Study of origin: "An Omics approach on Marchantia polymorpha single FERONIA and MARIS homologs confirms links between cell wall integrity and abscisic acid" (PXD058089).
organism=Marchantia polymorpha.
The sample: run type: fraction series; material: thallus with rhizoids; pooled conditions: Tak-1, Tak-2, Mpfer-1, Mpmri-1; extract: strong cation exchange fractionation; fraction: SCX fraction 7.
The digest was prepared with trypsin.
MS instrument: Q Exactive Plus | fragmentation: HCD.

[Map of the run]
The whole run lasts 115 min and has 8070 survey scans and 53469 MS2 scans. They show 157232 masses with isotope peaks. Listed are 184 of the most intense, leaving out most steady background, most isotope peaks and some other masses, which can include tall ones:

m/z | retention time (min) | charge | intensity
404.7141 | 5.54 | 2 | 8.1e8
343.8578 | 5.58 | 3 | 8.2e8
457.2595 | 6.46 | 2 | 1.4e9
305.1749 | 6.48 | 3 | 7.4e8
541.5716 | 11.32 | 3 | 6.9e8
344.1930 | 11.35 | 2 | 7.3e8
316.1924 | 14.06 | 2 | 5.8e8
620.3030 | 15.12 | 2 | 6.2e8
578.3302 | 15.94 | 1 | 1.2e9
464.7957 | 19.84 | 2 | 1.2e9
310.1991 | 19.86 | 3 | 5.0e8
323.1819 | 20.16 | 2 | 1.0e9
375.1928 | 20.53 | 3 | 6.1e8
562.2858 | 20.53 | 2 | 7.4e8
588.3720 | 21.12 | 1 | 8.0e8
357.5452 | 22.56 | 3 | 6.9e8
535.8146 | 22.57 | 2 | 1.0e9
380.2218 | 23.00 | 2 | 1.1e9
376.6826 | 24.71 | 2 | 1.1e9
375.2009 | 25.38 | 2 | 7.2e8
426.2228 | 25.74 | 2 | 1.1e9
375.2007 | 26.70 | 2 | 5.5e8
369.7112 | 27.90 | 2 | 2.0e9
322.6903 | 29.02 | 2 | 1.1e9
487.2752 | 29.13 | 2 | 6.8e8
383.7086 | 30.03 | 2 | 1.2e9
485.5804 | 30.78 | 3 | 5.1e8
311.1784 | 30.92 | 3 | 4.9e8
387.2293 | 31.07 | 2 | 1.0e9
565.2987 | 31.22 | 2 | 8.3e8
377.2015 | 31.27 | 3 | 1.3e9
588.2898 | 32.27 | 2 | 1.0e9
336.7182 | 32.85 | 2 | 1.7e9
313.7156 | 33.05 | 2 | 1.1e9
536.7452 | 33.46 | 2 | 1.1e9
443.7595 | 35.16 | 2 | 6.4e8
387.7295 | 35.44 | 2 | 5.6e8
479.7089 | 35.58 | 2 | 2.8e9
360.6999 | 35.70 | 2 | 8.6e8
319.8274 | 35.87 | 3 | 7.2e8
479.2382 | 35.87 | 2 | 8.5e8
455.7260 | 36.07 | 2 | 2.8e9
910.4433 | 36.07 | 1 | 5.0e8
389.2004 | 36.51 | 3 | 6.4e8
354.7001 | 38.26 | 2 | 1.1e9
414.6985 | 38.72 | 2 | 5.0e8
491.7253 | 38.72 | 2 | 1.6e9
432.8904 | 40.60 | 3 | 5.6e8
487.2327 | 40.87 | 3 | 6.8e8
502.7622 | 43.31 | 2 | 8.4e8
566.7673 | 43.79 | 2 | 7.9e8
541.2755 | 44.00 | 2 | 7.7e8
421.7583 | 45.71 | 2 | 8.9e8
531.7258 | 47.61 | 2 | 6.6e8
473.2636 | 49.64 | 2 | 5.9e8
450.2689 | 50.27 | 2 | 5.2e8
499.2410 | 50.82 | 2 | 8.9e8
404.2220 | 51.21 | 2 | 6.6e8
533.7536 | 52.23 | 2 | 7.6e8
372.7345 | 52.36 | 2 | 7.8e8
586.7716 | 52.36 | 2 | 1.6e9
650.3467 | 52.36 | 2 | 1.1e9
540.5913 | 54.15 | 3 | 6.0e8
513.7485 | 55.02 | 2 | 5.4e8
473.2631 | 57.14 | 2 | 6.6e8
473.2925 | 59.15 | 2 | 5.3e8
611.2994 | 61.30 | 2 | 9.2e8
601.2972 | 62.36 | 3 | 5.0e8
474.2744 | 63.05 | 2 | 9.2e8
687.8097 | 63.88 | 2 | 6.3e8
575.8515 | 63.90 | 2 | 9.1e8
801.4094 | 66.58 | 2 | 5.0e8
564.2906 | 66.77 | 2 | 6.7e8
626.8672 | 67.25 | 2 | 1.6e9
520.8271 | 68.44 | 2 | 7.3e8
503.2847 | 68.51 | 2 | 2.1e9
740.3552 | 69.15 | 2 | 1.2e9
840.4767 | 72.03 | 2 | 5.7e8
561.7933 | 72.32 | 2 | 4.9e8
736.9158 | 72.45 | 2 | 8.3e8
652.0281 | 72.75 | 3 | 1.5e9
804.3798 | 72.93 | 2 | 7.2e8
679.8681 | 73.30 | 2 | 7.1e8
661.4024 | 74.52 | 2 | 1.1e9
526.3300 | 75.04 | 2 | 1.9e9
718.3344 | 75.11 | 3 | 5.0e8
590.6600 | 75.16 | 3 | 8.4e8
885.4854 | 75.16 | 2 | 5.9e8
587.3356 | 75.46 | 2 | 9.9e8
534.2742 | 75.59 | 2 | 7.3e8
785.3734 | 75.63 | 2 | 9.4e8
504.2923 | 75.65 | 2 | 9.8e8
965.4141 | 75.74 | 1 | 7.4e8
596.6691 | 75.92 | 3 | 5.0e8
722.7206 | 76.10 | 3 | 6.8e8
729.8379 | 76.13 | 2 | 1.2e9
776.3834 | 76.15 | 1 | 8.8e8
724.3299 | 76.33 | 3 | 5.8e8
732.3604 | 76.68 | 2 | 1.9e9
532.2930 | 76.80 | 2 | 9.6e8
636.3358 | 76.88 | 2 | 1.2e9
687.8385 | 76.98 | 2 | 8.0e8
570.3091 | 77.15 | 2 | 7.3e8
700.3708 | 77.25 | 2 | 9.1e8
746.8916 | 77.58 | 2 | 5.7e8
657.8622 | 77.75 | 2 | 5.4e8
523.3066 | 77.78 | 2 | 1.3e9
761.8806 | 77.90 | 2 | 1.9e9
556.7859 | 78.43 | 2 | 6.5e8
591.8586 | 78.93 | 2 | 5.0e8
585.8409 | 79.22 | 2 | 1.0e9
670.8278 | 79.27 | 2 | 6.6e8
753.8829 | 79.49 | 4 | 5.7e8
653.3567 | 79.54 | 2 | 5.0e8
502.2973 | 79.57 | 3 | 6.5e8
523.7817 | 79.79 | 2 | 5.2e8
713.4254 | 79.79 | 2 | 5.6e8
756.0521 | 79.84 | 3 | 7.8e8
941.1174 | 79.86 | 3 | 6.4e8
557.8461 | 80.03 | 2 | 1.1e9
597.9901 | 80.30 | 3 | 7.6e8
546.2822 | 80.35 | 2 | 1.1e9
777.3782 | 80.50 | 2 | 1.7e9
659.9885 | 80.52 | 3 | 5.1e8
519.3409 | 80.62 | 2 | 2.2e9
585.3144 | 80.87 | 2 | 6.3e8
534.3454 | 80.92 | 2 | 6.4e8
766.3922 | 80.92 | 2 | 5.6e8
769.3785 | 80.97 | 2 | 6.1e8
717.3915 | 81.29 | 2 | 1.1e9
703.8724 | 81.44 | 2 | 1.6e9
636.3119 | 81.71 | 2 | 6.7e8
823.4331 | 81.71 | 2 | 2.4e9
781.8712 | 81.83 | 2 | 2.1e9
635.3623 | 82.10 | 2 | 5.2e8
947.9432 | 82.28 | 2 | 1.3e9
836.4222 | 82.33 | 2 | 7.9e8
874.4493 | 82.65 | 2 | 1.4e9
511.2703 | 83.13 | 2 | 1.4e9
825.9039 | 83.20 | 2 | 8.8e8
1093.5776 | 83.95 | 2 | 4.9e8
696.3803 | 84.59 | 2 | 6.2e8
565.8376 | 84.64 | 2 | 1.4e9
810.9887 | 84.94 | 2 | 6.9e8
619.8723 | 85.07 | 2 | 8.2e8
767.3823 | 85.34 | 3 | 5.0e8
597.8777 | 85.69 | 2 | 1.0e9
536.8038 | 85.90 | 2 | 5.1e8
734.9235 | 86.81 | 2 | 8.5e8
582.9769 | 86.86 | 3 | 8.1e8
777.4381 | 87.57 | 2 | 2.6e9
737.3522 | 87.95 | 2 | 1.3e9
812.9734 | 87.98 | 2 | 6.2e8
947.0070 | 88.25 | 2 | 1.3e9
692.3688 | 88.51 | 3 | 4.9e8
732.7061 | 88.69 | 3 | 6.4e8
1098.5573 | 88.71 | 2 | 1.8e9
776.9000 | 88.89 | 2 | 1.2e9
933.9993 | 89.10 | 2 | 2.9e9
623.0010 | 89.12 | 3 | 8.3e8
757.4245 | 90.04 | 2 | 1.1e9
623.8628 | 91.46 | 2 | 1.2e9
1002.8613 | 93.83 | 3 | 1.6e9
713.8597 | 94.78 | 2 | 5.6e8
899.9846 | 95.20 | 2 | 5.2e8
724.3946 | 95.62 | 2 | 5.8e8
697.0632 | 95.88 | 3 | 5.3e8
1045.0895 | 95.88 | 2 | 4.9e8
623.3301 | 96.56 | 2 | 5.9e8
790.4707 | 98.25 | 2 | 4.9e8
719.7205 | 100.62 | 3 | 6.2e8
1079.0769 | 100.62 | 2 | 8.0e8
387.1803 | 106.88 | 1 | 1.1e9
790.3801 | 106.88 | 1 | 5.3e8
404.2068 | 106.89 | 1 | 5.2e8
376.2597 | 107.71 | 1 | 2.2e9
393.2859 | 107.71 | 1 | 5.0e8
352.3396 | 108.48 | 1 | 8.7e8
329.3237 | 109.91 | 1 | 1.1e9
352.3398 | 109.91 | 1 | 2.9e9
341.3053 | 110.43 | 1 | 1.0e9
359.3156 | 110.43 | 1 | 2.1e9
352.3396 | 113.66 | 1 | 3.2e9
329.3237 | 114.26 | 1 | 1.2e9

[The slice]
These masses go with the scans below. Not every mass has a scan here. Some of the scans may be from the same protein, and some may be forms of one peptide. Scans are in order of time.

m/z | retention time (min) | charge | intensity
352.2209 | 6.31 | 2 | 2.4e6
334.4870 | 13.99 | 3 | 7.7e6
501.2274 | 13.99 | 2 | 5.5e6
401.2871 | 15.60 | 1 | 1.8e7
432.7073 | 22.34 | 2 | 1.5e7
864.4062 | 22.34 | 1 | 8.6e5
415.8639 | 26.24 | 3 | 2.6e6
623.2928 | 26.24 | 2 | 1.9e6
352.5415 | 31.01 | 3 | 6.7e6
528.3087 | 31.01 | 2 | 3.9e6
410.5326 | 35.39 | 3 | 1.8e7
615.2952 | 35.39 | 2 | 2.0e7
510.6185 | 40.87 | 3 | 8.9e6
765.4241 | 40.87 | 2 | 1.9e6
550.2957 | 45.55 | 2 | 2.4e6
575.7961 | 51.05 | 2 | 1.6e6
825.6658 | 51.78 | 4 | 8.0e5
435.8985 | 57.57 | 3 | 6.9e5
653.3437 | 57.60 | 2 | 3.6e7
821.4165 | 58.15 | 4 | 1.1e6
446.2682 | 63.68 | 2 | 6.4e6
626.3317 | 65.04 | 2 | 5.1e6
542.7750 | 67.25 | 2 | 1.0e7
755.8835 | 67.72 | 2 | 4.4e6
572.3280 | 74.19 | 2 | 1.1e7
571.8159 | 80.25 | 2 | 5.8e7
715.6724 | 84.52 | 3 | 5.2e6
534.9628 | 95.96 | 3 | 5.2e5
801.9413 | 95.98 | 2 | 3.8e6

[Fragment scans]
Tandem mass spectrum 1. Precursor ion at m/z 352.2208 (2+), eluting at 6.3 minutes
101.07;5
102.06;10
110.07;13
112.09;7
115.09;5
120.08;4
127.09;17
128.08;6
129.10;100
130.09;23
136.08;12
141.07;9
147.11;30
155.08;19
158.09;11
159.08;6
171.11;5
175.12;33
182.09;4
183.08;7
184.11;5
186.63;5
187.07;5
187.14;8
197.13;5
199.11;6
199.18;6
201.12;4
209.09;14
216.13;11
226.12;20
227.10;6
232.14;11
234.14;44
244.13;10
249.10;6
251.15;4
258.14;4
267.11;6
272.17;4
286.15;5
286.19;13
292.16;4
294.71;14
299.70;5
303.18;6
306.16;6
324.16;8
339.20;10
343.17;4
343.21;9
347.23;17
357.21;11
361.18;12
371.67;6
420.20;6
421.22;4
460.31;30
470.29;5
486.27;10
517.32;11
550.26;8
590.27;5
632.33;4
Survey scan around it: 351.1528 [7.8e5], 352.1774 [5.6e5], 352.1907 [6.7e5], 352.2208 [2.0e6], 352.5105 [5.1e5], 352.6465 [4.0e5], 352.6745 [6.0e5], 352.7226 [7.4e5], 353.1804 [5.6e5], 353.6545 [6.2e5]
Proposed sequence: TVGVISK
ID confidence: toss-up
Protein: dynamin GTPase (AXG93_1838s1110, A0A176WGT2), if the peptide is right
Identified fragments: 129.10 -> y1-H2O+, 130.09 -> y1-NH3+, 147.11 -> y1+, 201.12 -> b2+, 216.13 -> y2-H2O+, 234.14 -> y2+, 258.14 -> b3+, 339.20 -> b4-H2O+, 343.21 -> parent-H2O++, 347.23 -> y3+, 357.21 -> b4+, 470.29 -> b5+

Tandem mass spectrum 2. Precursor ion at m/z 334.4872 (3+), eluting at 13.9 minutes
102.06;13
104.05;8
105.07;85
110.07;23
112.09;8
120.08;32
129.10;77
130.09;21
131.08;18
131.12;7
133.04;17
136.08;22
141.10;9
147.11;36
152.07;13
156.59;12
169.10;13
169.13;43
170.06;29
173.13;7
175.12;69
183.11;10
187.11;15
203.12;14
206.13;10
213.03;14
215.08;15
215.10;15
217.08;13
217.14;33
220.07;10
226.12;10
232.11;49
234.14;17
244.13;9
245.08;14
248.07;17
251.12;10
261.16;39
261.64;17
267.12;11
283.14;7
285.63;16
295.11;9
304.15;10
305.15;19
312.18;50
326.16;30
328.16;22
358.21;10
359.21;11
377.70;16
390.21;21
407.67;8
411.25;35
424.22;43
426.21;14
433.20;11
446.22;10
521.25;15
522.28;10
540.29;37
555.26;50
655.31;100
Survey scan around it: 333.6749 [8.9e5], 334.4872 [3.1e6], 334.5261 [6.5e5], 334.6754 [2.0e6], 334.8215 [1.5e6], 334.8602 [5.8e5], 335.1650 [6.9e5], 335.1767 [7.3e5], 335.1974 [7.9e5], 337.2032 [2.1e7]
Proposed sequence: SC(cam)VDEVHR
ID confidence: near certain
Protein: dynamin GTPase (AXG93_1838s1110, A0A176WGT2)
Identified fragments: 102.06 -> E immonium, 110.07 -> H immonium, 112.09 -> R-NH3 immonium, 133.04 -> C(cam) immonium, 156.59 -> y2++, 175.12 -> y1+, 206.13 -> y3++, 220.07 -> a2+, 248.07 -> b2+, 261.64 -> y4-H2O++, 312.18 -> y2+, 328.16 -> y5++, 377.70 -> y6++, 411.25 -> y3+, 522.28 -> y4-H2O+, 540.29 -> y4+, 655.31 -> y5+

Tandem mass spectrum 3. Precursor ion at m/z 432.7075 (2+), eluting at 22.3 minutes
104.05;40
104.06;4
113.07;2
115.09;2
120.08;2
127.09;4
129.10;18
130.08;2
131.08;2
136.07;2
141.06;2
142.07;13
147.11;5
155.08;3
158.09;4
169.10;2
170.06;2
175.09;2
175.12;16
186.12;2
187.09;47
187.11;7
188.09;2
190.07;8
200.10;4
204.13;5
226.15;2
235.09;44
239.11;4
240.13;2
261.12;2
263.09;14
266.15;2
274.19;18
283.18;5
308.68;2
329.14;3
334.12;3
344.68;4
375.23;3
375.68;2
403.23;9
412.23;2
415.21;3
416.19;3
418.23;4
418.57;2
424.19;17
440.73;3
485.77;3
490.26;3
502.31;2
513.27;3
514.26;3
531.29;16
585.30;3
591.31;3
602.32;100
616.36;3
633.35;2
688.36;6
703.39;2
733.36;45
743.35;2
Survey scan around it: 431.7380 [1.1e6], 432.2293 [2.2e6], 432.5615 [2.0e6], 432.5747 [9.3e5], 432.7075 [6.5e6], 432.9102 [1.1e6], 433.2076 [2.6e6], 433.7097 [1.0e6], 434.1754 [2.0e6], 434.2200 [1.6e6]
Proposed sequence: MMAQEVR
ID confidence: near certain
Protein: dynamin GTPase (AXG93_1838s1110, A0A176WGT2)
Identified fragments: 104.05 -> M immonium, 158.09 -> y1-NH3+, 175.12 -> y1+, 200.10 -> int(AQ), 235.09 -> a2+, 263.09 -> b2+, 266.15 -> y4++, 274.19 -> y2+, 329.14 -> int(AQE), 334.12 -> b3+, 403.23 -> y3+, 424.19 -> parent-NH3++, 514.26 -> y4-NH3+, 531.29 -> y4+, 585.30 -> y5-NH3+, 602.32 -> y5+, 733.36 -> y6+

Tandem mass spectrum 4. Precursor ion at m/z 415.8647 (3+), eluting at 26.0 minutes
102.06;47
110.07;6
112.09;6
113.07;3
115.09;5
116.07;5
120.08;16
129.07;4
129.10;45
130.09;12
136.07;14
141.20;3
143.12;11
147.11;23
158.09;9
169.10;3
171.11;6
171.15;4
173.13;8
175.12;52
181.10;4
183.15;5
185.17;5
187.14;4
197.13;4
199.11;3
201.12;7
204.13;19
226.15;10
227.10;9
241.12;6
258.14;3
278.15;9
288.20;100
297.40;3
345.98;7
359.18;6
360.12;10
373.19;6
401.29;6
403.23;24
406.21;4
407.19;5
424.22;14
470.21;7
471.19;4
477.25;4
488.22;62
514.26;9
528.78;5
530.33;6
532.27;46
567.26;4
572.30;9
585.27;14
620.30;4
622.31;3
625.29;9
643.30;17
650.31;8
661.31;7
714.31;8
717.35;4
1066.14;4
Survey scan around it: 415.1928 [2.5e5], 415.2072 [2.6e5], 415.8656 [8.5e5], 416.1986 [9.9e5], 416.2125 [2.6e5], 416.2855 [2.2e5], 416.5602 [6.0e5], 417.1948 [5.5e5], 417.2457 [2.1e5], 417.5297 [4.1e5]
Proposed sequence: KPM(ox)DPEEDLR
ID confidence: near certain
Protein: dynamin GTPase (AXG93_1838s1110, A0A176WGT2)
Identified fragments: 102.06 -> E immonium, 112.09 -> R-NH3 immonium, 158.09 -> y1-NH3+, 175.12 -> y1+, 199.11 -> int(PE-CO), 226.15 -> b2+, 227.10 -> int(PE), 288.20 -> y2+, 360.12 -> int(PM(ox)D), 373.19 -> b3+, 403.23 -> y3+, 424.22 -> b4-CH4SO+, 470.21 -> b4-H2O+, 471.19 -> b4-NH3+, 488.22 -> b4+, 514.26 -> y4-H2O+, 532.27 -> y4+, 567.26 -> b5-H2O+, 585.27 -> b5+, 643.30 -> y5-H2O+, 650.31 -> b6-CH4SO+, 661.31 -> y5+, 714.31 -> b6+

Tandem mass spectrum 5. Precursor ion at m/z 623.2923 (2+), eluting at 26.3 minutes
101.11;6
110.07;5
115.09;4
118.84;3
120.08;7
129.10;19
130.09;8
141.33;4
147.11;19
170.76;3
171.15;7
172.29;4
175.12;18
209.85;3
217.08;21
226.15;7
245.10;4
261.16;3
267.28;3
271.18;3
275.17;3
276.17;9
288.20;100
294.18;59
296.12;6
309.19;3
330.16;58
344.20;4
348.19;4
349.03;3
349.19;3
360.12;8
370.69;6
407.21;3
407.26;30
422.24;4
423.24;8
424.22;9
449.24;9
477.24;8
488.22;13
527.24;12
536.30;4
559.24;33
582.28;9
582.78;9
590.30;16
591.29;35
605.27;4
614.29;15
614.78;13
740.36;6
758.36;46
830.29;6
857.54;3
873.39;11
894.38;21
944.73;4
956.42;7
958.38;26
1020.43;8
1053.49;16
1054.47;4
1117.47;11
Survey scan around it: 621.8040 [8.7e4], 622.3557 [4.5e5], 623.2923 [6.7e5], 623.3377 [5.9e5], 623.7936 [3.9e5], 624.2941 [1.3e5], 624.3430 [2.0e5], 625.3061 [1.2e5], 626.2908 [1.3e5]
Same neutral mass as scan 4, in a different charge state and at about the same time. Shared peaks include scan 4's b2+, b4+, y1+ and y2+.
Proposed sequence: KPM(ox)DPEEDLR
ID confidence: near certain
Protein: dynamin GTPase (AXG93_1838s1110, A0A176WGT2)
Identified fragments: 101.11 -> a1+, 175.12 -> y1+, 226.15 -> b2+, 271.18 -> y2-NH3+, 288.20 -> y2+, 309.19 -> b3-CH4SO+, 360.12 -> int(PM(ox)D), 424.22 -> b4-CH4SO+, 488.22 -> b4+, 527.24 -> y9-CH4SO++, 559.24 -> y9++, 591.29 -> parent-CH4SO++, 614.29 -> parent-H2O++, 614.78 -> parent-NH3++, 740.36 -> y6-H2O+, 758.36 -> y6+, 873.39 -> y7+, 894.38 -> b8-CH4SO+, 956.42 -> y8-CH4SO+, 958.38 -> b8+, 1020.43 -> y8+, 1053.49 -> y9-CH4SO+

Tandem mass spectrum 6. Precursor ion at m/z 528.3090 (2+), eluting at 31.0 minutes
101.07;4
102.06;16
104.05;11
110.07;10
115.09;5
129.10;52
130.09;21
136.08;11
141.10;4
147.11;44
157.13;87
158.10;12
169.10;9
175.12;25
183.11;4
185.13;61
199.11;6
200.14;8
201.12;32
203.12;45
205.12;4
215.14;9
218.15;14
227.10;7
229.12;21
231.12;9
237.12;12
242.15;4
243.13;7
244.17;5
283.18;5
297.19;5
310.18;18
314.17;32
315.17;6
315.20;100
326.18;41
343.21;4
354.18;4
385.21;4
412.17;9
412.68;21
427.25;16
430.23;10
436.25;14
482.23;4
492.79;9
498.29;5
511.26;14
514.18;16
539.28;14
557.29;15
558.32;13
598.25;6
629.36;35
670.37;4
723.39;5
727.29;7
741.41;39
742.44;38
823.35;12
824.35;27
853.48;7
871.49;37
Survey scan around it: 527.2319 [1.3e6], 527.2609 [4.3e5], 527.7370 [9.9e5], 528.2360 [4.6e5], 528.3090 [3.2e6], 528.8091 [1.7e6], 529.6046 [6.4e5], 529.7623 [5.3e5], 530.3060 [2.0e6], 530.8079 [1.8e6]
Proposed sequence: ALELAKDPAK
ID confidence: near certain
Protein: dynamin GTPase (AXG93_1838s1110, A0A176WGT2)
Identified fragments: 102.06 -> E immonium, 129.10 -> y1-H2O+, 130.09 -> y1-NH3+, 141.10 -> int(PA-CO), 147.11 -> y1+, 157.13 -> a2+, 169.10 -> int(PA), 185.13 -> b2+, 200.14 -> y2-H2O+, 201.12 -> y2-NH3+, 215.14 -> int(LE-CO), 218.15 -> y2+, 243.13 -> int(LE), 297.19 -> y3-H2O+, 314.17 -> b3+, 315.20 -> y3+, 430.23 -> y4+, 436.25 -> y8++, 492.79 -> y9++, 498.29 -> b5+, 558.32 -> y5+, 629.36 -> y6+, 741.41 -> b7+, 742.44 -> y7+, 853.48 -> y8-H2O+, 871.49 -> y8+

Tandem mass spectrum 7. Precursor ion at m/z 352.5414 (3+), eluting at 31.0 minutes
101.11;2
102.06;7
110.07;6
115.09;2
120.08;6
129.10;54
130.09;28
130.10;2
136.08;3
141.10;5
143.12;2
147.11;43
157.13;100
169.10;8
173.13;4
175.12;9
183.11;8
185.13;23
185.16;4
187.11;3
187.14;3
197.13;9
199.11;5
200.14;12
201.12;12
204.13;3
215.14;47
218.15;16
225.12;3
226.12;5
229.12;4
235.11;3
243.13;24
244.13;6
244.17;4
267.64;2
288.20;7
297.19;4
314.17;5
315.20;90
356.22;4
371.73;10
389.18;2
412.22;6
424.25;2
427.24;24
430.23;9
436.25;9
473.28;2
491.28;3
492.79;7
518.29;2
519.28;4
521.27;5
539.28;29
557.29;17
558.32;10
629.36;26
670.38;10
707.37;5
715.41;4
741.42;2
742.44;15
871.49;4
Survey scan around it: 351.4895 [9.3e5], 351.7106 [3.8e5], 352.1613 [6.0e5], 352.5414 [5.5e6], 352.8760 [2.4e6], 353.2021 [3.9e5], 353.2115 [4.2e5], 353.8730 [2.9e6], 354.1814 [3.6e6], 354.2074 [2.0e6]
The same neutral mass as scan 6, in a different charge state and at about the same time. The peaks in common include scan 6's y3+, y4+, y5+, y6+, y7+, y8+, y8++ and y9++.
Proposed sequence: ALELAKDPAK
ID confidence: near certain
Protein: dynamin GTPase (AXG93_1838s1110, A0A176WGT2)
Identified fragments: 101.11 -> K immonium, 102.06 -> E immonium, 129.10 -> y1-H2O+, 130.09 -> y1-NH3+, 141.10 -> int(PA-CO), 147.11 -> y1+, 157.13 -> a2+, 169.10 -> int(PA), 185.13 -> b2+, 200.14 -> y2-H2O+, 201.12 -> y2-NH3+, 215.14 -> int(LE-CO), 218.15 -> y2+, 225.12 -> int(LE-H2O), 243.13 -> int(LE), 244.13 -> int(KD), 297.19 -> y3-H2O+, 314.17 -> b3+, 315.20 -> y3+, 356.22 -> int(LEL), 371.73 -> y7++, 412.22 -> y4-H2O+, 427.24 -> y8-H2O++, 430.23 -> y4+, 436.25 -> y8++, 492.79 -> y9++, 558.32 -> y5+, 629.36 -> y6+, 741.42 -> b7+, 742.44 -> y7+, 871.49 -> y8+

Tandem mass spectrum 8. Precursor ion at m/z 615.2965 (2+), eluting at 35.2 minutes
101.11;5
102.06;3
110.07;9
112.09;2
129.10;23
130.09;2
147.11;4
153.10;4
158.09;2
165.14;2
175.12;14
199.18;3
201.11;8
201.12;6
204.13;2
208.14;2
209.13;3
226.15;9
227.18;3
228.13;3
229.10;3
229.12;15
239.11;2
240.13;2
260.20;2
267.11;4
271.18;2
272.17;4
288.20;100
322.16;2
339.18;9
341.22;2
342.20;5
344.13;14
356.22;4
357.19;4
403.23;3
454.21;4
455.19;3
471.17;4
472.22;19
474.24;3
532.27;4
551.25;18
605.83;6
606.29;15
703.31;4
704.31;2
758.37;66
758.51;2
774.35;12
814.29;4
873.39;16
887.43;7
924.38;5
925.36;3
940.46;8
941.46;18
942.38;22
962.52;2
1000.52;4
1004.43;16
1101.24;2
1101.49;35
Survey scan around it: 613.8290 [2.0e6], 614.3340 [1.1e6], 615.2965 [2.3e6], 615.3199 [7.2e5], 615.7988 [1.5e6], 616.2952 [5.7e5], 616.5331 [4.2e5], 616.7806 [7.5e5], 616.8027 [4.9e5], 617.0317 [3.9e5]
Compared with scan 5, this peptide measures about 15.99 Da lighter. Recurring here: scan 5's b2+, y1+, y2+, y6+ and y7+. Shifted by that mass, divided by the ion's charge: that scan's b4+ to 472.22, b8+ to 942.38, y8+ to 1004.43, y9++ to 551.25.
Proposed sequence: KPMDPEEDLR
ID confidence: near certain
Protein: dynamin GTPase (AXG93_1838s1110, A0A176WGT2)
Identified fragments: 101.11 -> a1+, 102.06 -> E immonium, 112.09 -> R-NH3 immonium, 158.09 -> y1-NH3+, 175.12 -> y1+, 201.11 -> int(PM-CO), 208.14 -> b2-H2O+, 209.13 -> b2-NH3+, 226.15 -> b2+, 229.10 -> int(PM), 271.18 -> y2-NH3+, 288.20 -> y2+, 322.16 -> y5-H2O++, 339.18 -> b3-H2O+, 344.13 -> int(PMD), 357.19 -> b3+, 403.23 -> y3+, 454.21 -> b4-H2O+, 455.19 -> b4-NH3+, 471.17 -> int(DPEE), 472.22 -> b4+, 532.27 -> y4+, 551.25 -> y9++, 606.29 -> parent-H2O++, 758.37 -> y6+, 873.39 -> y7+, 924.38 -> b8-H2O+, 925.36 -> b8-NH3+, 942.38 -> b8+, 1004.43 -> y8+, 1101.49 -> y9+
Further peaks fit a co-eluting peptide: VEIIANDQGNR, 2+, precursor 614.82. Ions: 229.12 -> b2+, 342.20 -> b3+, 474.24 -> y4+, 703.31 -> y6+, 774.35 -> y7+, 887.43 -> y8+, 1000.52 -> y9+

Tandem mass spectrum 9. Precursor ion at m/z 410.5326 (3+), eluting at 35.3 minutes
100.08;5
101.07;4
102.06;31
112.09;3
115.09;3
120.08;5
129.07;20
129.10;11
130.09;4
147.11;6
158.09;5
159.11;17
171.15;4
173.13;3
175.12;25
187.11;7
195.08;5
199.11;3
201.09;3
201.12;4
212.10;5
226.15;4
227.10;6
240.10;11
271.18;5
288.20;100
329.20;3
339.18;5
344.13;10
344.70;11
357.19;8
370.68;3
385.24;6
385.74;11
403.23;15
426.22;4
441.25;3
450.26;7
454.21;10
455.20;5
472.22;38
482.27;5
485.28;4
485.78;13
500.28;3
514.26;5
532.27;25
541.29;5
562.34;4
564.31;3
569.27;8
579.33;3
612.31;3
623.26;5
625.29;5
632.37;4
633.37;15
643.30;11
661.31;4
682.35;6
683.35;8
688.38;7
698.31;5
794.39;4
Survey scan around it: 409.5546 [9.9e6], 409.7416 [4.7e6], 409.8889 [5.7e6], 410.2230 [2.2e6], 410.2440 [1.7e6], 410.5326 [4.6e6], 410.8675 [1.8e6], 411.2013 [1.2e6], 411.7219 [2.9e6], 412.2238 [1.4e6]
Same neutral mass as scan 8, at another charge and at about the same time. Recurring here: that scan's b2+, b3+, b4+, y1+, y2+, y3+ and y4+.
Proposed sequence: KPMDPEEDLR
ID confidence: near certain
Protein: dynamin GTPase (AXG93_1838s1110, A0A176WGT2)
Identified fragments: 102.06 -> E immonium, 112.09 -> R-NH3 immonium, 158.09 -> y1-NH3+, 175.12 -> y1+, 199.11 -> int(PE-CO), 226.15 -> b2+, 227.10 -> int(PE), 271.18 -> y2-NH3+, 288.20 -> y2+, 329.20 -> a3+, 339.18 -> b3-H2O+, 344.13 -> int(PMD), 357.19 -> b3+, 370.68 -> y6-H2O++, 403.23 -> y3+, 454.21 -> b4-H2O+, 455.20 -> b4-NH3+, 472.22 -> b4+, 514.26 -> y4-H2O+, 532.27 -> y4+, 569.27 -> b5+, 643.30 -> y5-H2O+, 661.31 -> y5+, 698.31 -> b6+

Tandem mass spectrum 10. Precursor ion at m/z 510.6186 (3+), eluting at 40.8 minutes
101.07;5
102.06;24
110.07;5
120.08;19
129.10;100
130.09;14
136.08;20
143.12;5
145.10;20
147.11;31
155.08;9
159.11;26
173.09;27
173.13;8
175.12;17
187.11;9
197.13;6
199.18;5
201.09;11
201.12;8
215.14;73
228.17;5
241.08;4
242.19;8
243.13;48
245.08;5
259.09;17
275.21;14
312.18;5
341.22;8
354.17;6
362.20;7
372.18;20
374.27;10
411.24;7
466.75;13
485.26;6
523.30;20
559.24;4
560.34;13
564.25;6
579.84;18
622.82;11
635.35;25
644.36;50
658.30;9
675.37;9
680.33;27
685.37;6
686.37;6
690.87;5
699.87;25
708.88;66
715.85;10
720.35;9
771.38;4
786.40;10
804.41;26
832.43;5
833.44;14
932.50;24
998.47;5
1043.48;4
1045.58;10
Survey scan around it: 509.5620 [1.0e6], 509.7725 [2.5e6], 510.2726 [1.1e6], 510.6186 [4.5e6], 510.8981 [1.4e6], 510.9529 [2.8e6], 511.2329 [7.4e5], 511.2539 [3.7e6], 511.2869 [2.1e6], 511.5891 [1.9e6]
Proposed sequence: IEELLKEDGEVKK
ID confidence: near certain
Protein: dynamin GTPase (AXG93_1838s1110, A0A176WGT2)
Identified fragments: 102.06 -> E immonium, 129.10 -> y1-H2O+, 130.09 -> y1-NH3+, 147.11 -> y1+, 215.14 -> a2+, 228.17 -> int(VK), 241.08 -> int(EE-H2O), 242.19 -> int(LK), 243.13 -> b2+, 245.08 -> int(ED), 259.09 -> int(EE), 275.21 -> y2+, 354.17 -> b3-H2O+, 372.18 -> b3+, 374.27 -> y3+, 466.75 -> y8++, 485.26 -> b4+, 523.30 -> y9++, 560.34 -> y5+, 579.84 -> y10++, 635.35 -> y11-H2O++, 644.36 -> y11++, 675.37 -> y6+, 699.87 -> y12-H2O++, 708.88 -> y12++, 786.40 -> y7-H2O+, 804.41 -> y7+, 932.50 -> y8+, 1045.58 -> y9+

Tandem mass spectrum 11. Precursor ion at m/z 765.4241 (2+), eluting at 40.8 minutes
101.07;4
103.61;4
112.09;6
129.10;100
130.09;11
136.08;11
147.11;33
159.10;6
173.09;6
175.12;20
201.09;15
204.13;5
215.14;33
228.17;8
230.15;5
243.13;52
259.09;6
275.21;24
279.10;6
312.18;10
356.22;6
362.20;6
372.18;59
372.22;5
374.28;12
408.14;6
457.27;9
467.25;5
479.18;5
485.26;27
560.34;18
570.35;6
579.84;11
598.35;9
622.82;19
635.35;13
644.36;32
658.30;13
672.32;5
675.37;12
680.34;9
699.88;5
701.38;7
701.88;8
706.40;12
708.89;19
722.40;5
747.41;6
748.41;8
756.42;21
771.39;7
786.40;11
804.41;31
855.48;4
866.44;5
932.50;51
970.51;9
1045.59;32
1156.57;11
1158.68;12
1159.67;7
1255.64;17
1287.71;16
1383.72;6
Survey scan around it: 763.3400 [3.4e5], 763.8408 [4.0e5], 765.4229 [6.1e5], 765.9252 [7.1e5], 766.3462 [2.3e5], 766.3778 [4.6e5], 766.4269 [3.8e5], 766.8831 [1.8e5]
Same neutral mass as scan 10, in a different charge state and at about the same time. The peaks in common include that scan's y5+, y6+, y7+, y8+, y9+, y10++, y11++ and y12++.
Proposed sequence: IEELLKEDGEVKK
ID confidence: near certain
Protein: dynamin GTPase (AXG93_1838s1110, A0A176WGT2)
Identified fragments: 129.10 -> y1-H2O+, 130.09 -> y1-NH3+, 147.11 -> y1+, 215.14 -> a2+, 228.17 -> int(VK), 243.13 -> b2+, 259.09 -> int(EE), 275.21 -> y2+, 356.22 -> int(ELL), 372.18 -> b3+, 374.28 -> y3+, 457.27 -> a4+, 467.25 -> b4-H2O+, 485.26 -> b4+, 560.34 -> y5+, 570.35 -> a5+, 579.84 -> y10++, 598.35 -> b5+, 635.35 -> y11-H2O++, 644.36 -> y11++, 675.37 -> y6+, 699.88 -> y12-H2O++, 708.89 -> y12++, 756.42 -> parent-H2O++, 786.40 -> y7-H2O+, 804.41 -> y7+, 855.48 -> b7+, 932.50 -> y8+, 970.51 -> b8+, 1045.59 -> y9+, 1156.57 -> b10+, 1158.68 -> y10+, 1255.64 -> b11+, 1287.71 -> y11+, 1383.72 -> b12+

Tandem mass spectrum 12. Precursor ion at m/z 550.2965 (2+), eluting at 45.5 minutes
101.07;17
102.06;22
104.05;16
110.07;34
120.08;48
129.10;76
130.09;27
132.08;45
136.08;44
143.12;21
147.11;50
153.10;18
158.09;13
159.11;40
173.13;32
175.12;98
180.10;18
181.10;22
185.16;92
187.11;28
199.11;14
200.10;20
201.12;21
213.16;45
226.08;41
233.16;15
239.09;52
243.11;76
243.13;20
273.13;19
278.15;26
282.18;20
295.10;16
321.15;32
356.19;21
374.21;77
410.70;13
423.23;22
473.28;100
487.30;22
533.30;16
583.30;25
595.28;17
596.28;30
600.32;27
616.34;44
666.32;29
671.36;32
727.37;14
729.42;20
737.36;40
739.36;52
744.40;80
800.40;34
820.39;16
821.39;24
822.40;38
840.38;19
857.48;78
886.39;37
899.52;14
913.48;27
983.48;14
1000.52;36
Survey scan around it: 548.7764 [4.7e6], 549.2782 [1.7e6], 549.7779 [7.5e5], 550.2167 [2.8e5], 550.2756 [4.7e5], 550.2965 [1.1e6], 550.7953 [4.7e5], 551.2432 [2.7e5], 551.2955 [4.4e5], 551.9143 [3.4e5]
Proposed sequence: NQLQELAQR
ID confidence: near certain
Protein: DRBM domain-containing protein (AXG93_3103s1030, A0A176WJF4)
Identified fragments: 101.07 -> Q immonium, 102.06 -> E immonium, 158.09 -> y1-NH3+, 175.12 -> y1+, 226.08 -> b2-NH3+, 243.11 -> b2+, 356.19 -> b3+, 374.21 -> y3+, 487.30 -> y4+, 595.28 -> b5-H2O+, 616.34 -> y5+, 727.37 -> y6-NH3+, 744.40 -> y6+, 857.48 -> y7+

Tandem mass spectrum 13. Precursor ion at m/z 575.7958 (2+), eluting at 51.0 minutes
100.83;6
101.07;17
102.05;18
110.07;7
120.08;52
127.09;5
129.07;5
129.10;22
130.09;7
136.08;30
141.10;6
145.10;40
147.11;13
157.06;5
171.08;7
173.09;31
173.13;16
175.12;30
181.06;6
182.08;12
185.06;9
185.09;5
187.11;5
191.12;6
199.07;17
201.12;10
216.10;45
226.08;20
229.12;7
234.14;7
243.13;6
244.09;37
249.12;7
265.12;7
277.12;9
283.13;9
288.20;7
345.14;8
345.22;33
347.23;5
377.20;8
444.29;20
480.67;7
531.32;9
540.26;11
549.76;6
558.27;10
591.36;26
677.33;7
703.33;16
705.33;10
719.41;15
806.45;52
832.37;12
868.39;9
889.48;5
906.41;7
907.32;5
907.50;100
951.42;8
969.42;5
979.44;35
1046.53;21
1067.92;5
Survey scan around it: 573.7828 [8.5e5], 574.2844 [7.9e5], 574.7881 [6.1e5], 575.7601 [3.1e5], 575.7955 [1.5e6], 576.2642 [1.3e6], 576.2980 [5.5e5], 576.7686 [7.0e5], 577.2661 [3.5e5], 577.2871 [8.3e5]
Proposed sequence: NETSQFVGIR
ID confidence: near certain
Protein: Uncharacterized protein (AXG93_3158s1090, A0A176VK56)
Identified fragments: 101.07 -> Q immonium, 102.05 -> E immonium, 120.08 -> F immonium, 175.12 -> y1+, 216.10 -> a2+, 226.08 -> b2-H2O+, 244.09 -> b2+, 288.20 -> y2+, 345.14 -> b3+, 345.22 -> y3+, 444.29 -> y4+, 591.36 -> y5+, 719.41 -> y6+, 806.45 -> y7+, 907.50 -> y8+
Further peaks fit a co-eluting peptide: TAFEYYTEK, 2+, precursor 576.26. Ions: 147.11 -> y1+, 173.09 -> b2+, 377.20 -> y3+, 540.26 -> y4+, 703.33 -> y5+, 832.37 -> y6+, 979.44 -> y7+

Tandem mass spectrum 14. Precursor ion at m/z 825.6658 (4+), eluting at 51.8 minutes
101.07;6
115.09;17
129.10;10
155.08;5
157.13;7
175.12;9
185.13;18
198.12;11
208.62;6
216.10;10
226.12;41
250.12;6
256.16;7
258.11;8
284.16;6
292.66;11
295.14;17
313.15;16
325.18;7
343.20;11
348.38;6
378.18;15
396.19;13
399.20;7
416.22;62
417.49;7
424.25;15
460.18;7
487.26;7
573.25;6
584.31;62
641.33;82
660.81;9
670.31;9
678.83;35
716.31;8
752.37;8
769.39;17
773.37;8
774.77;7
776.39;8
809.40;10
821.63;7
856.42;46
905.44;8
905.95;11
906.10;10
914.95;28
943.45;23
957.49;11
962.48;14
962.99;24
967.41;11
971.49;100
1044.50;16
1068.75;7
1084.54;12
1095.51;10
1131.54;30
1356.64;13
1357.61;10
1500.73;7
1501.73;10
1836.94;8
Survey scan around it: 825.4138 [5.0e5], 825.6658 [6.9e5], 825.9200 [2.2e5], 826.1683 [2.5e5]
Proposed sequence: ALASVSGKDEKPM(ox)SQPSVLPQSTSSQGPAPSGR picked at isotope +2
ID confidence: very likely
Protein: DRBM domain-containing protein (AXG93_3103s1030, A0A176WJF4)
Identified fragments: 101.07 -> Q immonium, 155.08 -> int(GP), 157.13 -> a2+, 175.12 -> y1+, 185.13 -> b2+, 198.12 -> int(QP-CO), 208.62 -> y4++, 216.10 -> int(SQ), 226.12 -> int(QP), 256.16 -> b3+, 284.16 -> int(PSV), 292.66 -> y6++, 295.14 -> int(SQP-H2O), 313.15 -> int(SQP), 325.18 -> b4-H2O+, 343.20 -> b4+, 399.20 -> y4-NH3+, 416.22 -> y4+, 424.25 -> b5-H2O+, 460.18 -> int(PM(ox)SQ), 487.26 -> y5+, 584.31 -> y6+, 641.33 -> y7+, 670.31 -> y14-NH3++, 678.83 -> y14++, 752.37 -> y8-NH3+, 769.39 -> y8+, 776.39 -> y16-NH3++, 856.42 -> y9+, 905.44 -> b27+++, 905.95 -> b18-H2O++, 914.95 -> b18++, 943.45 -> y10+, 962.48 -> b19-H2O++, 962.99 -> b19-NH3++, 971.49 -> b19++, 1044.50 -> y11+, 1131.54 -> y12+, 1356.64 -> y14+

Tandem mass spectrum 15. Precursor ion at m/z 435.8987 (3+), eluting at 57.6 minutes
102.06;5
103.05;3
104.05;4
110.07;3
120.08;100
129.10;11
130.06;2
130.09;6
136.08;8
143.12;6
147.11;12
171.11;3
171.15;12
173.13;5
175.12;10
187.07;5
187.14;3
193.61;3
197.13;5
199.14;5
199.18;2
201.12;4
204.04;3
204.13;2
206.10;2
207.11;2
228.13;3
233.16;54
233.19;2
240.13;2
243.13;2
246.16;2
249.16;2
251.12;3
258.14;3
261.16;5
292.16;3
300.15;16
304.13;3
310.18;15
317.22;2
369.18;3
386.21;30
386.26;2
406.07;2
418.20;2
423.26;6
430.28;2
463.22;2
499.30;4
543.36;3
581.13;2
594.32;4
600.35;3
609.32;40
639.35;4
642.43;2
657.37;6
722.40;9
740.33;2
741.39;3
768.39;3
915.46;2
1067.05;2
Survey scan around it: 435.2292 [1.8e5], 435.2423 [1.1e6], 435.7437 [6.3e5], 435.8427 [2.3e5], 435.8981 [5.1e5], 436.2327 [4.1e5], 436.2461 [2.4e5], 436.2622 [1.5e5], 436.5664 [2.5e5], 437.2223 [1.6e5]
Proposed sequence: VVSSFEGTLPNR
ID confidence: near certain
Protein: dynamin GTPase (AXG93_1838s1110, A0A176WGT2)
Identified fragments: 102.06 -> E immonium, 120.08 -> F immonium, 171.15 -> a2+, 175.12 -> y1+, 193.61 -> y3++, 199.14 -> b2+, 292.16 -> y5-NH3++, 386.21 -> y3+, 499.30 -> y4+, 600.35 -> y5+, 639.35 -> y6-H2O+, 657.37 -> y6+, 768.39 -> y7-H2O+, 915.46 -> y8-H2O+

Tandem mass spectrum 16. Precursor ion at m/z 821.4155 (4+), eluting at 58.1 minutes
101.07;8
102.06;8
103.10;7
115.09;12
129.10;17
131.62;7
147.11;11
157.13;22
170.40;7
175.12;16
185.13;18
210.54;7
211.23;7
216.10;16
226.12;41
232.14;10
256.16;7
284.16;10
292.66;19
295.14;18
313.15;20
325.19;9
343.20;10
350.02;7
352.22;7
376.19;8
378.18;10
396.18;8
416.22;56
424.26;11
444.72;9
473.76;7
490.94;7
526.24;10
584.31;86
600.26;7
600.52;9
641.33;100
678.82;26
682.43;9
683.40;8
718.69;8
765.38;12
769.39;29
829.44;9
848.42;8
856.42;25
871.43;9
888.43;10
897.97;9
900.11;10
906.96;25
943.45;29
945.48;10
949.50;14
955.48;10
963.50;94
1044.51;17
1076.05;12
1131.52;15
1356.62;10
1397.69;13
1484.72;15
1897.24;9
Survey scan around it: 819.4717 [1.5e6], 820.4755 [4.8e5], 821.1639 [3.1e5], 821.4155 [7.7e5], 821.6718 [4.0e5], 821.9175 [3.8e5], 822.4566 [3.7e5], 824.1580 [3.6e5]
Proposed sequence: ALASVSGKDEKPMSQPSVLPQSTSSQGPAPSGR picked at isotope +1
ID confidence: near certain
Protein: DRBM domain-containing protein (AXG93_3103s1030, A0A176WJF4)
Identified fragments: 101.07 -> Q immonium, 102.06 -> E immonium, 157.13 -> a2+, 175.12 -> y1+, 185.13 -> b2+, 216.10 -> int(SQ), 226.12 -> int(QP), 232.14 -> y2+, 256.16 -> b3+, 284.16 -> int(PSV), 292.66 -> y6++, 295.14 -> int(SQP-H2O), 313.15 -> int(SQP), 325.19 -> b4-H2O+, 343.20 -> b4+, 376.19 -> y8-H2O++, 416.22 -> y4+, 424.26 -> b5-H2O+, 584.31 -> y6+, 641.33 -> y7+, 678.82 -> y14++, 765.38 -> b15++, 769.39 -> y8+, 829.44 -> b9+, 848.42 -> b17-H2O++, 856.42 -> y9+, 897.97 -> b18-H2O++, 900.11 -> b27+++, 906.96 -> b18++, 943.45 -> y10+, 963.50 -> b19++, 1044.51 -> y11+, 1076.05 -> b21++, 1131.52 -> y12+

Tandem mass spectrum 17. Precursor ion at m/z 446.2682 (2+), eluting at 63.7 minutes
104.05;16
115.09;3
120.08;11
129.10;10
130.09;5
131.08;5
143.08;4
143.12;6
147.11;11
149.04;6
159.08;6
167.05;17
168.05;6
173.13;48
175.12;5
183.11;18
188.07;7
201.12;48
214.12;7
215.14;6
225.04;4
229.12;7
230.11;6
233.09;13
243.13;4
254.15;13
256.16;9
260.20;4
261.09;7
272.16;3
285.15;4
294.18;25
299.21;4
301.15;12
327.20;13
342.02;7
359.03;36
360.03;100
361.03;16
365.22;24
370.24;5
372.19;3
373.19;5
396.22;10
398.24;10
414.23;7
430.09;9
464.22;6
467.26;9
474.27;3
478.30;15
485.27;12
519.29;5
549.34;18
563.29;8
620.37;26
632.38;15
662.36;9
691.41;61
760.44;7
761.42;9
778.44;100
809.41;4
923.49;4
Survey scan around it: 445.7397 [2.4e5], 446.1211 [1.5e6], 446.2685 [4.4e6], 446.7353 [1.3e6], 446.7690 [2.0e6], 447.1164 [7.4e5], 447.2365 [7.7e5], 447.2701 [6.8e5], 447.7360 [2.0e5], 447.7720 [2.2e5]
Proposed sequence: ISAAALAFK
ID confidence: near certain
Protein: dynamin GTPase (AXG93_1838s1110, A0A176WGT2)
Identified fragments: 115.09 -> int(AA-CO), 120.08 -> F immonium, 129.10 -> y1-H2O+, 130.09 -> y1-NH3+, 131.08 -> int(SA-CO), 143.08 -> int(AA), 147.11 -> y1+, 159.08 -> int(SA), 173.13 -> a2+, 183.11 -> b2-H2O+, 201.12 -> b2+, 214.12 -> int(AAA), 230.11 -> int(SAA), 254.15 -> b3-H2O+, 256.16 -> int(AAL), 272.16 -> b3+, 294.18 -> y2+, 301.15 -> int(SAAA), 327.20 -> int(AAAL), 365.22 -> y3+, 396.22 -> b5-H2O+, 414.23 -> b5+, 478.30 -> y4+, 549.34 -> y5+, 620.37 -> y6+, 691.41 -> y7+, 760.44 -> y8-H2O+, 761.42 -> y8-NH3+, 778.44 -> y8+

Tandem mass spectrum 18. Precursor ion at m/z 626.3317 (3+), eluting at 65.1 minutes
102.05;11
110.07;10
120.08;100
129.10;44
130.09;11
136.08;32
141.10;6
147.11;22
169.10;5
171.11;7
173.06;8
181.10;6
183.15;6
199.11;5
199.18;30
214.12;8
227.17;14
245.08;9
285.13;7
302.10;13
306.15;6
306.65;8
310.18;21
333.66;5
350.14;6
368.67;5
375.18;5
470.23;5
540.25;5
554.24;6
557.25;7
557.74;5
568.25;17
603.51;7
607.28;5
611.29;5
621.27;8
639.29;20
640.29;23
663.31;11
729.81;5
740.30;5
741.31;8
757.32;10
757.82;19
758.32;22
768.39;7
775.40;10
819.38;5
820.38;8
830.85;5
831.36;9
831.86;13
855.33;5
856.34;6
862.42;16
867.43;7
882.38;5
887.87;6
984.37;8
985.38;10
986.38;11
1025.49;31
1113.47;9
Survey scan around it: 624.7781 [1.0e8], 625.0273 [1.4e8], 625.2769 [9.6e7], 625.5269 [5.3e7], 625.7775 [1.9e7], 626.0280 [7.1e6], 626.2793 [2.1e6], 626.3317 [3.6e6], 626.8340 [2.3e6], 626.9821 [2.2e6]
Proposed sequence: unknown
Seems to contain ions of: APDHFAPTFGDEVKEDGEDEYK, 4+, precursor 624.78. Ions: 147.11 -> y1+, 169.10 -> b2+, 310.18 -> y2+, 554.24 -> y4+, 568.25 -> b5+, 639.29 -> b6+, 740.30 -> y6+, 855.33 -> y7+, 984.37 -> y8+

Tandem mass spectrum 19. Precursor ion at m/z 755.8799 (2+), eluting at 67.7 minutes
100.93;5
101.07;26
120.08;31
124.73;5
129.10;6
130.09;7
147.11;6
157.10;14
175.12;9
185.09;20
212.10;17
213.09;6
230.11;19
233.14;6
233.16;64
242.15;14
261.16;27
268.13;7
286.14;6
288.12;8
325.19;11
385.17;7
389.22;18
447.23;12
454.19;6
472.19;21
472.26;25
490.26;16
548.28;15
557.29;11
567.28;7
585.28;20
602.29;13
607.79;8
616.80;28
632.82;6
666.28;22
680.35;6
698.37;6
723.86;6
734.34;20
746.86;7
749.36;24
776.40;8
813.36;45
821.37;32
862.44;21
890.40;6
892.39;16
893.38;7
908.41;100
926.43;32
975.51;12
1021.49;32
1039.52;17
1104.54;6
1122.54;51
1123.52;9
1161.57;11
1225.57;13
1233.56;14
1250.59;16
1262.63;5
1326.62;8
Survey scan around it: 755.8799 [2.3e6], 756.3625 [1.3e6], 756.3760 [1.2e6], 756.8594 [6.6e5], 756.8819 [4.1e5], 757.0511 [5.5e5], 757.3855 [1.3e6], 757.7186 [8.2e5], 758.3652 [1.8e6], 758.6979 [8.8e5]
Proposed sequence: FIQTISSGETGGWK
ID confidence: near certain
Protein: dynamin GTPase (AXG93_1838s1110, A0A176WGT2)
Identified fragments: 101.07 -> Q immonium, 120.08 -> F immonium, 129.10 -> y1-H2O+, 130.09 -> y1-NH3+, 147.11 -> y1+, 212.10 -> int(QT-H2O), 230.11 -> int(QT), 233.16 -> a2+, 242.15 -> int(IQ), 261.16 -> b2+, 288.12 -> int(GET), 389.22 -> b3+, 447.23 -> y4+, 490.26 -> b4+, 548.28 -> y5+, 616.80 -> y12-H2O++, 734.34 -> y7+, 821.37 -> y8+, 890.40 -> y9-H2O+, 908.41 -> y9+, 1021.49 -> y10+, 1122.54 -> y11+, 1233.56 -> y12-NH3+, 1250.59 -> y12+
Further peaks fit a co-eluting peptide: SPTGEIIFGGETM(ox)R, 2+, precursor 755.86. Ions: 175.12 -> y1+, 185.09 -> b2+, 286.14 -> b3+, 666.28 -> y6+, 698.37 -> b7+, 813.36 -> y7+, 926.43 -> y8+, 1039.52 -> y9+

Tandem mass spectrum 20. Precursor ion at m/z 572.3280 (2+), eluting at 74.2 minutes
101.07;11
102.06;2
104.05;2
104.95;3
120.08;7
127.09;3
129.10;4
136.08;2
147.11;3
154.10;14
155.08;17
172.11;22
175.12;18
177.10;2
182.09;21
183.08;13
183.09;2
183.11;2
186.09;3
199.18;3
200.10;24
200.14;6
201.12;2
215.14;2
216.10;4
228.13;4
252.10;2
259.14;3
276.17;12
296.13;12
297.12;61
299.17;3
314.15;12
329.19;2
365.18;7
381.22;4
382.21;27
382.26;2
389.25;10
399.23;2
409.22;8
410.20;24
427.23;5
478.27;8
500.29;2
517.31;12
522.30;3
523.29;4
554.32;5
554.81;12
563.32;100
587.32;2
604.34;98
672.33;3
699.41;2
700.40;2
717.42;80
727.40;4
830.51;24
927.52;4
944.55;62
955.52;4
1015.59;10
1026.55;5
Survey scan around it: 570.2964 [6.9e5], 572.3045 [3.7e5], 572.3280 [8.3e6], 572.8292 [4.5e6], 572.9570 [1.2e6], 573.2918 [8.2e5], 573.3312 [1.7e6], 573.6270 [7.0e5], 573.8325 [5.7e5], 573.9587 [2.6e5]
Proposed sequence: QANLLSQLTR
ID confidence: near certain
Protein: dynamin GTPase (AXG93_1838s1110, A0A176WGT2)
Identified fragments: 101.07 -> a1+, 172.11 -> a2+, 175.12 -> y1+, 182.09 -> b2-H2O+, 183.08 -> b2-NH3+, 183.11 -> int(LS-H2O), 186.09 -> int(AN), 200.10 -> b2+, 200.14 -> int(NL-CO), 201.12 -> int(LS), 215.14 -> int(LT), 216.10 -> int(SQ), 228.13 -> int(NL), 259.14 -> y2-NH3+, 276.17 -> y2+, 296.13 -> b3-H2O+, 297.12 -> b3-NH3+, 299.17 -> int(ANL), 314.15 -> b3+, 389.25 -> y3+, 399.23 -> a4+, 409.22 -> b4-H2O+, 410.20 -> b4-NH3+, 427.23 -> b4+, 500.29 -> y4-NH3+, 517.31 -> y4+, 522.30 -> b5-H2O+, 523.29 -> b5-NH3+, 563.32 -> parent-H2O++, 587.32 -> y5-NH3+, 604.34 -> y5+, 699.41 -> y6-H2O+, 700.40 -> y6-NH3+, 717.42 -> y6+, 830.51 -> y7+, 927.52 -> y8-NH3+, 944.55 -> y8+, 1015.59 -> y9+

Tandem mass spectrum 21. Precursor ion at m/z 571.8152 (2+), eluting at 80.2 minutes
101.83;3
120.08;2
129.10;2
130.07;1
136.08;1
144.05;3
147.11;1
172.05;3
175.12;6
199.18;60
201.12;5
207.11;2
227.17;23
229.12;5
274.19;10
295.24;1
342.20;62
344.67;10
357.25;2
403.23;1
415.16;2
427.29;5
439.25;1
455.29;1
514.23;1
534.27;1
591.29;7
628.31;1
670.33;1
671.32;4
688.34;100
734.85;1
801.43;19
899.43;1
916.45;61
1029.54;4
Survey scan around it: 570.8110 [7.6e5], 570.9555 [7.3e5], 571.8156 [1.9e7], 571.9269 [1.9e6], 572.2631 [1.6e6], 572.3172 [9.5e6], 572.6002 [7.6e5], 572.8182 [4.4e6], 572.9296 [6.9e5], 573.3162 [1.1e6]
Proposed sequence: LIDLPGMEVR
ID confidence: near certain
Protein: dynamin GTPase (AXG93_1838s1110, A0A176WGT2)
Identified fragments: 175.12 -> y1+, 199.18 -> a2+, 201.12 -> int(ID-CO), 227.17 -> b2+, 229.12 -> int(ID), 274.19 -> y2+, 342.20 -> b3+, 344.67 -> y6++, 403.23 -> y3+, 415.16 -> int(PGME), 427.29 -> a4+, 439.25 -> int(IDLP), 455.29 -> b4+, 514.23 -> int(PGMEV), 534.27 -> y4+, 591.29 -> y5+, 670.33 -> y6-H2O+, 671.32 -> y6-NH3+, 688.34 -> y6+, 801.43 -> y7+, 899.43 -> y8-NH3+, 916.45 -> y8+, 1029.54 -> y9+

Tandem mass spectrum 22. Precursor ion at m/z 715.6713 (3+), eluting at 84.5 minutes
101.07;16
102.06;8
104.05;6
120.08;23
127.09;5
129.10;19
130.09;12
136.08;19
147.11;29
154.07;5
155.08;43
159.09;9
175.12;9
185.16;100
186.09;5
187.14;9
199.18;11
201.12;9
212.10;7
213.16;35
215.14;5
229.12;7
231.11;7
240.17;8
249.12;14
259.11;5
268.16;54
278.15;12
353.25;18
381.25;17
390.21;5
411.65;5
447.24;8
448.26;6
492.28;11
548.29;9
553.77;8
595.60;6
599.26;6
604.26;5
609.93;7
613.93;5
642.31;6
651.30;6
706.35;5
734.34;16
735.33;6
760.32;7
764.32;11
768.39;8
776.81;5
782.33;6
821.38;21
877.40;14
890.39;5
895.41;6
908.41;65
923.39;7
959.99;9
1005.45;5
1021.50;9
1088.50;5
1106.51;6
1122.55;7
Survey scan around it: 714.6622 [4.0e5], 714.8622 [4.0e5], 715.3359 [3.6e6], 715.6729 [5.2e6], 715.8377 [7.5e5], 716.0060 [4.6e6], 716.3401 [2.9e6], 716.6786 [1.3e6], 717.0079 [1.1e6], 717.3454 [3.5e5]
Compared with scan 19, the neutral mass is about 634.25 Da heavier. Shared peaks include that scan's y1+, y4+, y5+, y7+, y8+, y9+, y10+ and y11+. Moved by the same mass: scan 19's b2+ to 895.41 (b7+ here).
Proposed sequence: EFDDKFIQTISSGETGGWK
ID confidence: very likely
Protein: dynamin GTPase (AXG93_1838s1110, A0A176WGT2)
Identified fragments: 101.07 -> Q immonium, 102.06 -> a1+, 120.08 -> F immonium, 129.10 -> y1-H2O+, 130.09 -> y1-NH3+, 147.11 -> y1+, 159.09 -> W immonium, 249.12 -> a2+, 259.11 -> b2-H2O+, 390.21 -> y3+, 447.24 -> y4+, 548.29 -> y5+, 553.77 -> b9-H2O++, 706.35 -> b12++, 734.34 -> y7+, 764.32 -> b6-H2O+, 782.33 -> b6+, 821.38 -> y8+, 877.40 -> b7-H2O+, 890.39 -> y9-H2O+, 895.41 -> b7+, 908.41 -> y9+, 1005.45 -> b8-H2O+, 1021.50 -> y10+, 1106.51 -> b9-H2O+, 1122.55 -> y11+

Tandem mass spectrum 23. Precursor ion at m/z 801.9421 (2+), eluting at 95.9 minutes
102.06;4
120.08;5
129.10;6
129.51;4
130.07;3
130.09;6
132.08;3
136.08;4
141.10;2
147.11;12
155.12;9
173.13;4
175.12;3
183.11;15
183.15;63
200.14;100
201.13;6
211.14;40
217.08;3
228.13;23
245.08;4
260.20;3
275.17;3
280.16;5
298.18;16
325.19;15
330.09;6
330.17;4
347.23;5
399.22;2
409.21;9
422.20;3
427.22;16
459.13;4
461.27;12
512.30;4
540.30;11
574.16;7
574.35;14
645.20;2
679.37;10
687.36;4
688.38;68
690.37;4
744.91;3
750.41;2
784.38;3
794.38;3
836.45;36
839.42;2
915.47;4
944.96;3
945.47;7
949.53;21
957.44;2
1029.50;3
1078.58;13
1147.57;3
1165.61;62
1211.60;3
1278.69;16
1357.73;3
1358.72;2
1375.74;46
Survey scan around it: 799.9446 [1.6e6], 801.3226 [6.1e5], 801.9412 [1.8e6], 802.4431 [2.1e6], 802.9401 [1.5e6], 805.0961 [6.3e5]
Proposed sequence: NLPLSELFDINSIK
ID confidence: near certain
Protein: dynamin GTPase (AXG93_1838s1110, A0A176WGT2)
Identified fragments: 102.06 -> E immonium, 120.08 -> F immonium, 129.10 -> y1-H2O+, 130.09 -> y1-NH3+, 147.11 -> y1+, 183.15 -> int(LP-CO), 200.14 -> a2+, 211.14 -> int(LP), 217.08 -> int(SE), 228.13 -> b2+, 260.20 -> y2+, 280.16 -> int(PLS-H2O), 298.18 -> int(PLS), 325.19 -> b3+, 330.17 -> int(LSE), 347.23 -> y3+, 427.22 -> int(PLSE), 461.27 -> y4+, 540.30 -> int(PLSEL), 574.35 -> y5+, 679.37 -> y12-H2O++, 688.38 -> y12++, 744.91 -> y13++, 750.41 -> b7-NH3+, 836.45 -> y7+, 949.53 -> y8+, 1078.58 -> y9+, 1165.61 -> y10+, 1278.69 -> y11+, 1357.73 -> y12-H2O+, 1358.72 -> y12-NH3+, 1375.74 -> y12+

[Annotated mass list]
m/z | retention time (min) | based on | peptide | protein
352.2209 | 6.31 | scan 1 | TVGVISK (uncertain) | dynamin GTPase (A0A176WGT2), if the peptide is right
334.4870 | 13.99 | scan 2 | SC(cam)VDEVHR | dynamin GTPase (A0A176WGT2)
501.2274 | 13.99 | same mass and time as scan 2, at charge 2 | SC(cam)VDEVHR | dynamin GTPase (A0A176WGT2)
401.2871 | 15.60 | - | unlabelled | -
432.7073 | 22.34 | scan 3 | MMAQEVR | dynamin GTPase (A0A176WGT2)
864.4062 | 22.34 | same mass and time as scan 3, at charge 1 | MMAQEVR | dynamin GTPase (A0A176WGT2)
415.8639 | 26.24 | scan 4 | KPM(ox)DPEEDLR | dynamin GTPase (A0A176WGT2)
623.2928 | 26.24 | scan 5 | KPM(ox)DPEEDLR | dynamin GTPase (A0A176WGT2)
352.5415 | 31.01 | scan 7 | ALELAKDPAK | dynamin GTPase (A0A176WGT2)
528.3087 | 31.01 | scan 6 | ALELAKDPAK | dynamin GTPase (A0A176WGT2)
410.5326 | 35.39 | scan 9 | KPMDPEEDLR | dynamin GTPase (A0A176WGT2)
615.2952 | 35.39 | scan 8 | KPMDPEEDLR | dynamin GTPase (A0A176WGT2)
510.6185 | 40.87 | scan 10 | IEELLKEDGEVKK | dynamin GTPase (A0A176WGT2)
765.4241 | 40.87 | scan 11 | IEELLKEDGEVKK | dynamin GTPase (A0A176WGT2)
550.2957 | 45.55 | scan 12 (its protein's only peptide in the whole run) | NQLQELAQR | DRBM domain-containing protein (A0A176WJF4) (rests on one peptide)
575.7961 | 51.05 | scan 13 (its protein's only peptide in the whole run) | NETSQFVGIR | Uncharacterized protein (A0A176VK56) (rests on one peptide)
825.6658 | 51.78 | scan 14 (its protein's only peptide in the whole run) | ALASVSGKDEKPM(ox)SQPSVLPQSTSSQGPAPSGR picked at isotope +2 | DRBM domain-containing protein (A0A176WJF4) (rests on one peptide)
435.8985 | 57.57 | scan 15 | VVSSFEGTLPNR | dynamin GTPase (A0A176WGT2)
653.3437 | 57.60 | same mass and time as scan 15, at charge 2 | VVSSFEGTLPNR | dynamin GTPase (A0A176WGT2)
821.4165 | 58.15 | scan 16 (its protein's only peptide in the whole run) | ALASVSGKDEKPMSQPSVLPQSTSSQGPAPSGR picked at isotope +1 | DRBM domain-containing protein (A0A176WJF4) (rests on one peptide)
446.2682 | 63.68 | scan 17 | ISAAALAFK | dynamin GTPase (A0A176WGT2)
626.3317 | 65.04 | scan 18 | unlabelled | -
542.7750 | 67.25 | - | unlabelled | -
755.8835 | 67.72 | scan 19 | FIQTISSGETGGWK | dynamin GTPase (A0A176WGT2)
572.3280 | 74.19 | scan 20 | QANLLSQLTR | dynamin GTPase (A0A176WGT2)
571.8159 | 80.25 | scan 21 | LIDLPGMEVR | dynamin GTPase (A0A176WGT2)
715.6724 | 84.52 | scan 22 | EFDDKFIQTISSGETGGWK | dynamin GTPase (A0A176WGT2)
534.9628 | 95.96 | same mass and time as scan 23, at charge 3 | NLPLSELFDINSIK | dynamin GTPase (A0A176WGT2)
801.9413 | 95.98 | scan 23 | NLPLSELFDINSIK | dynamin GTPase (A0A176WGT2)

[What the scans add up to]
- Scans 2, 3, 4, 5, 6, 7, 8, 9, 10, 11, 15, 17, 19, 20, 21, 22 and 23: 12 peptides of dynamin GTPase (AXG93_1838s1110, A0A176WGT2). These scans cover residues 141-150, 346-376, 379-392, 419-436, 662-670, 758-774, 820-832 and 840-849 of its 955 residues. Scan 1 may belong here too.
- Scans 12, 14 and 16: 2 peptides of DRBM domain-containing protein (AXG93_3103s1030, A0A176WJF4). These scans cover residues 19-27 and 198-230 of its 490 residues.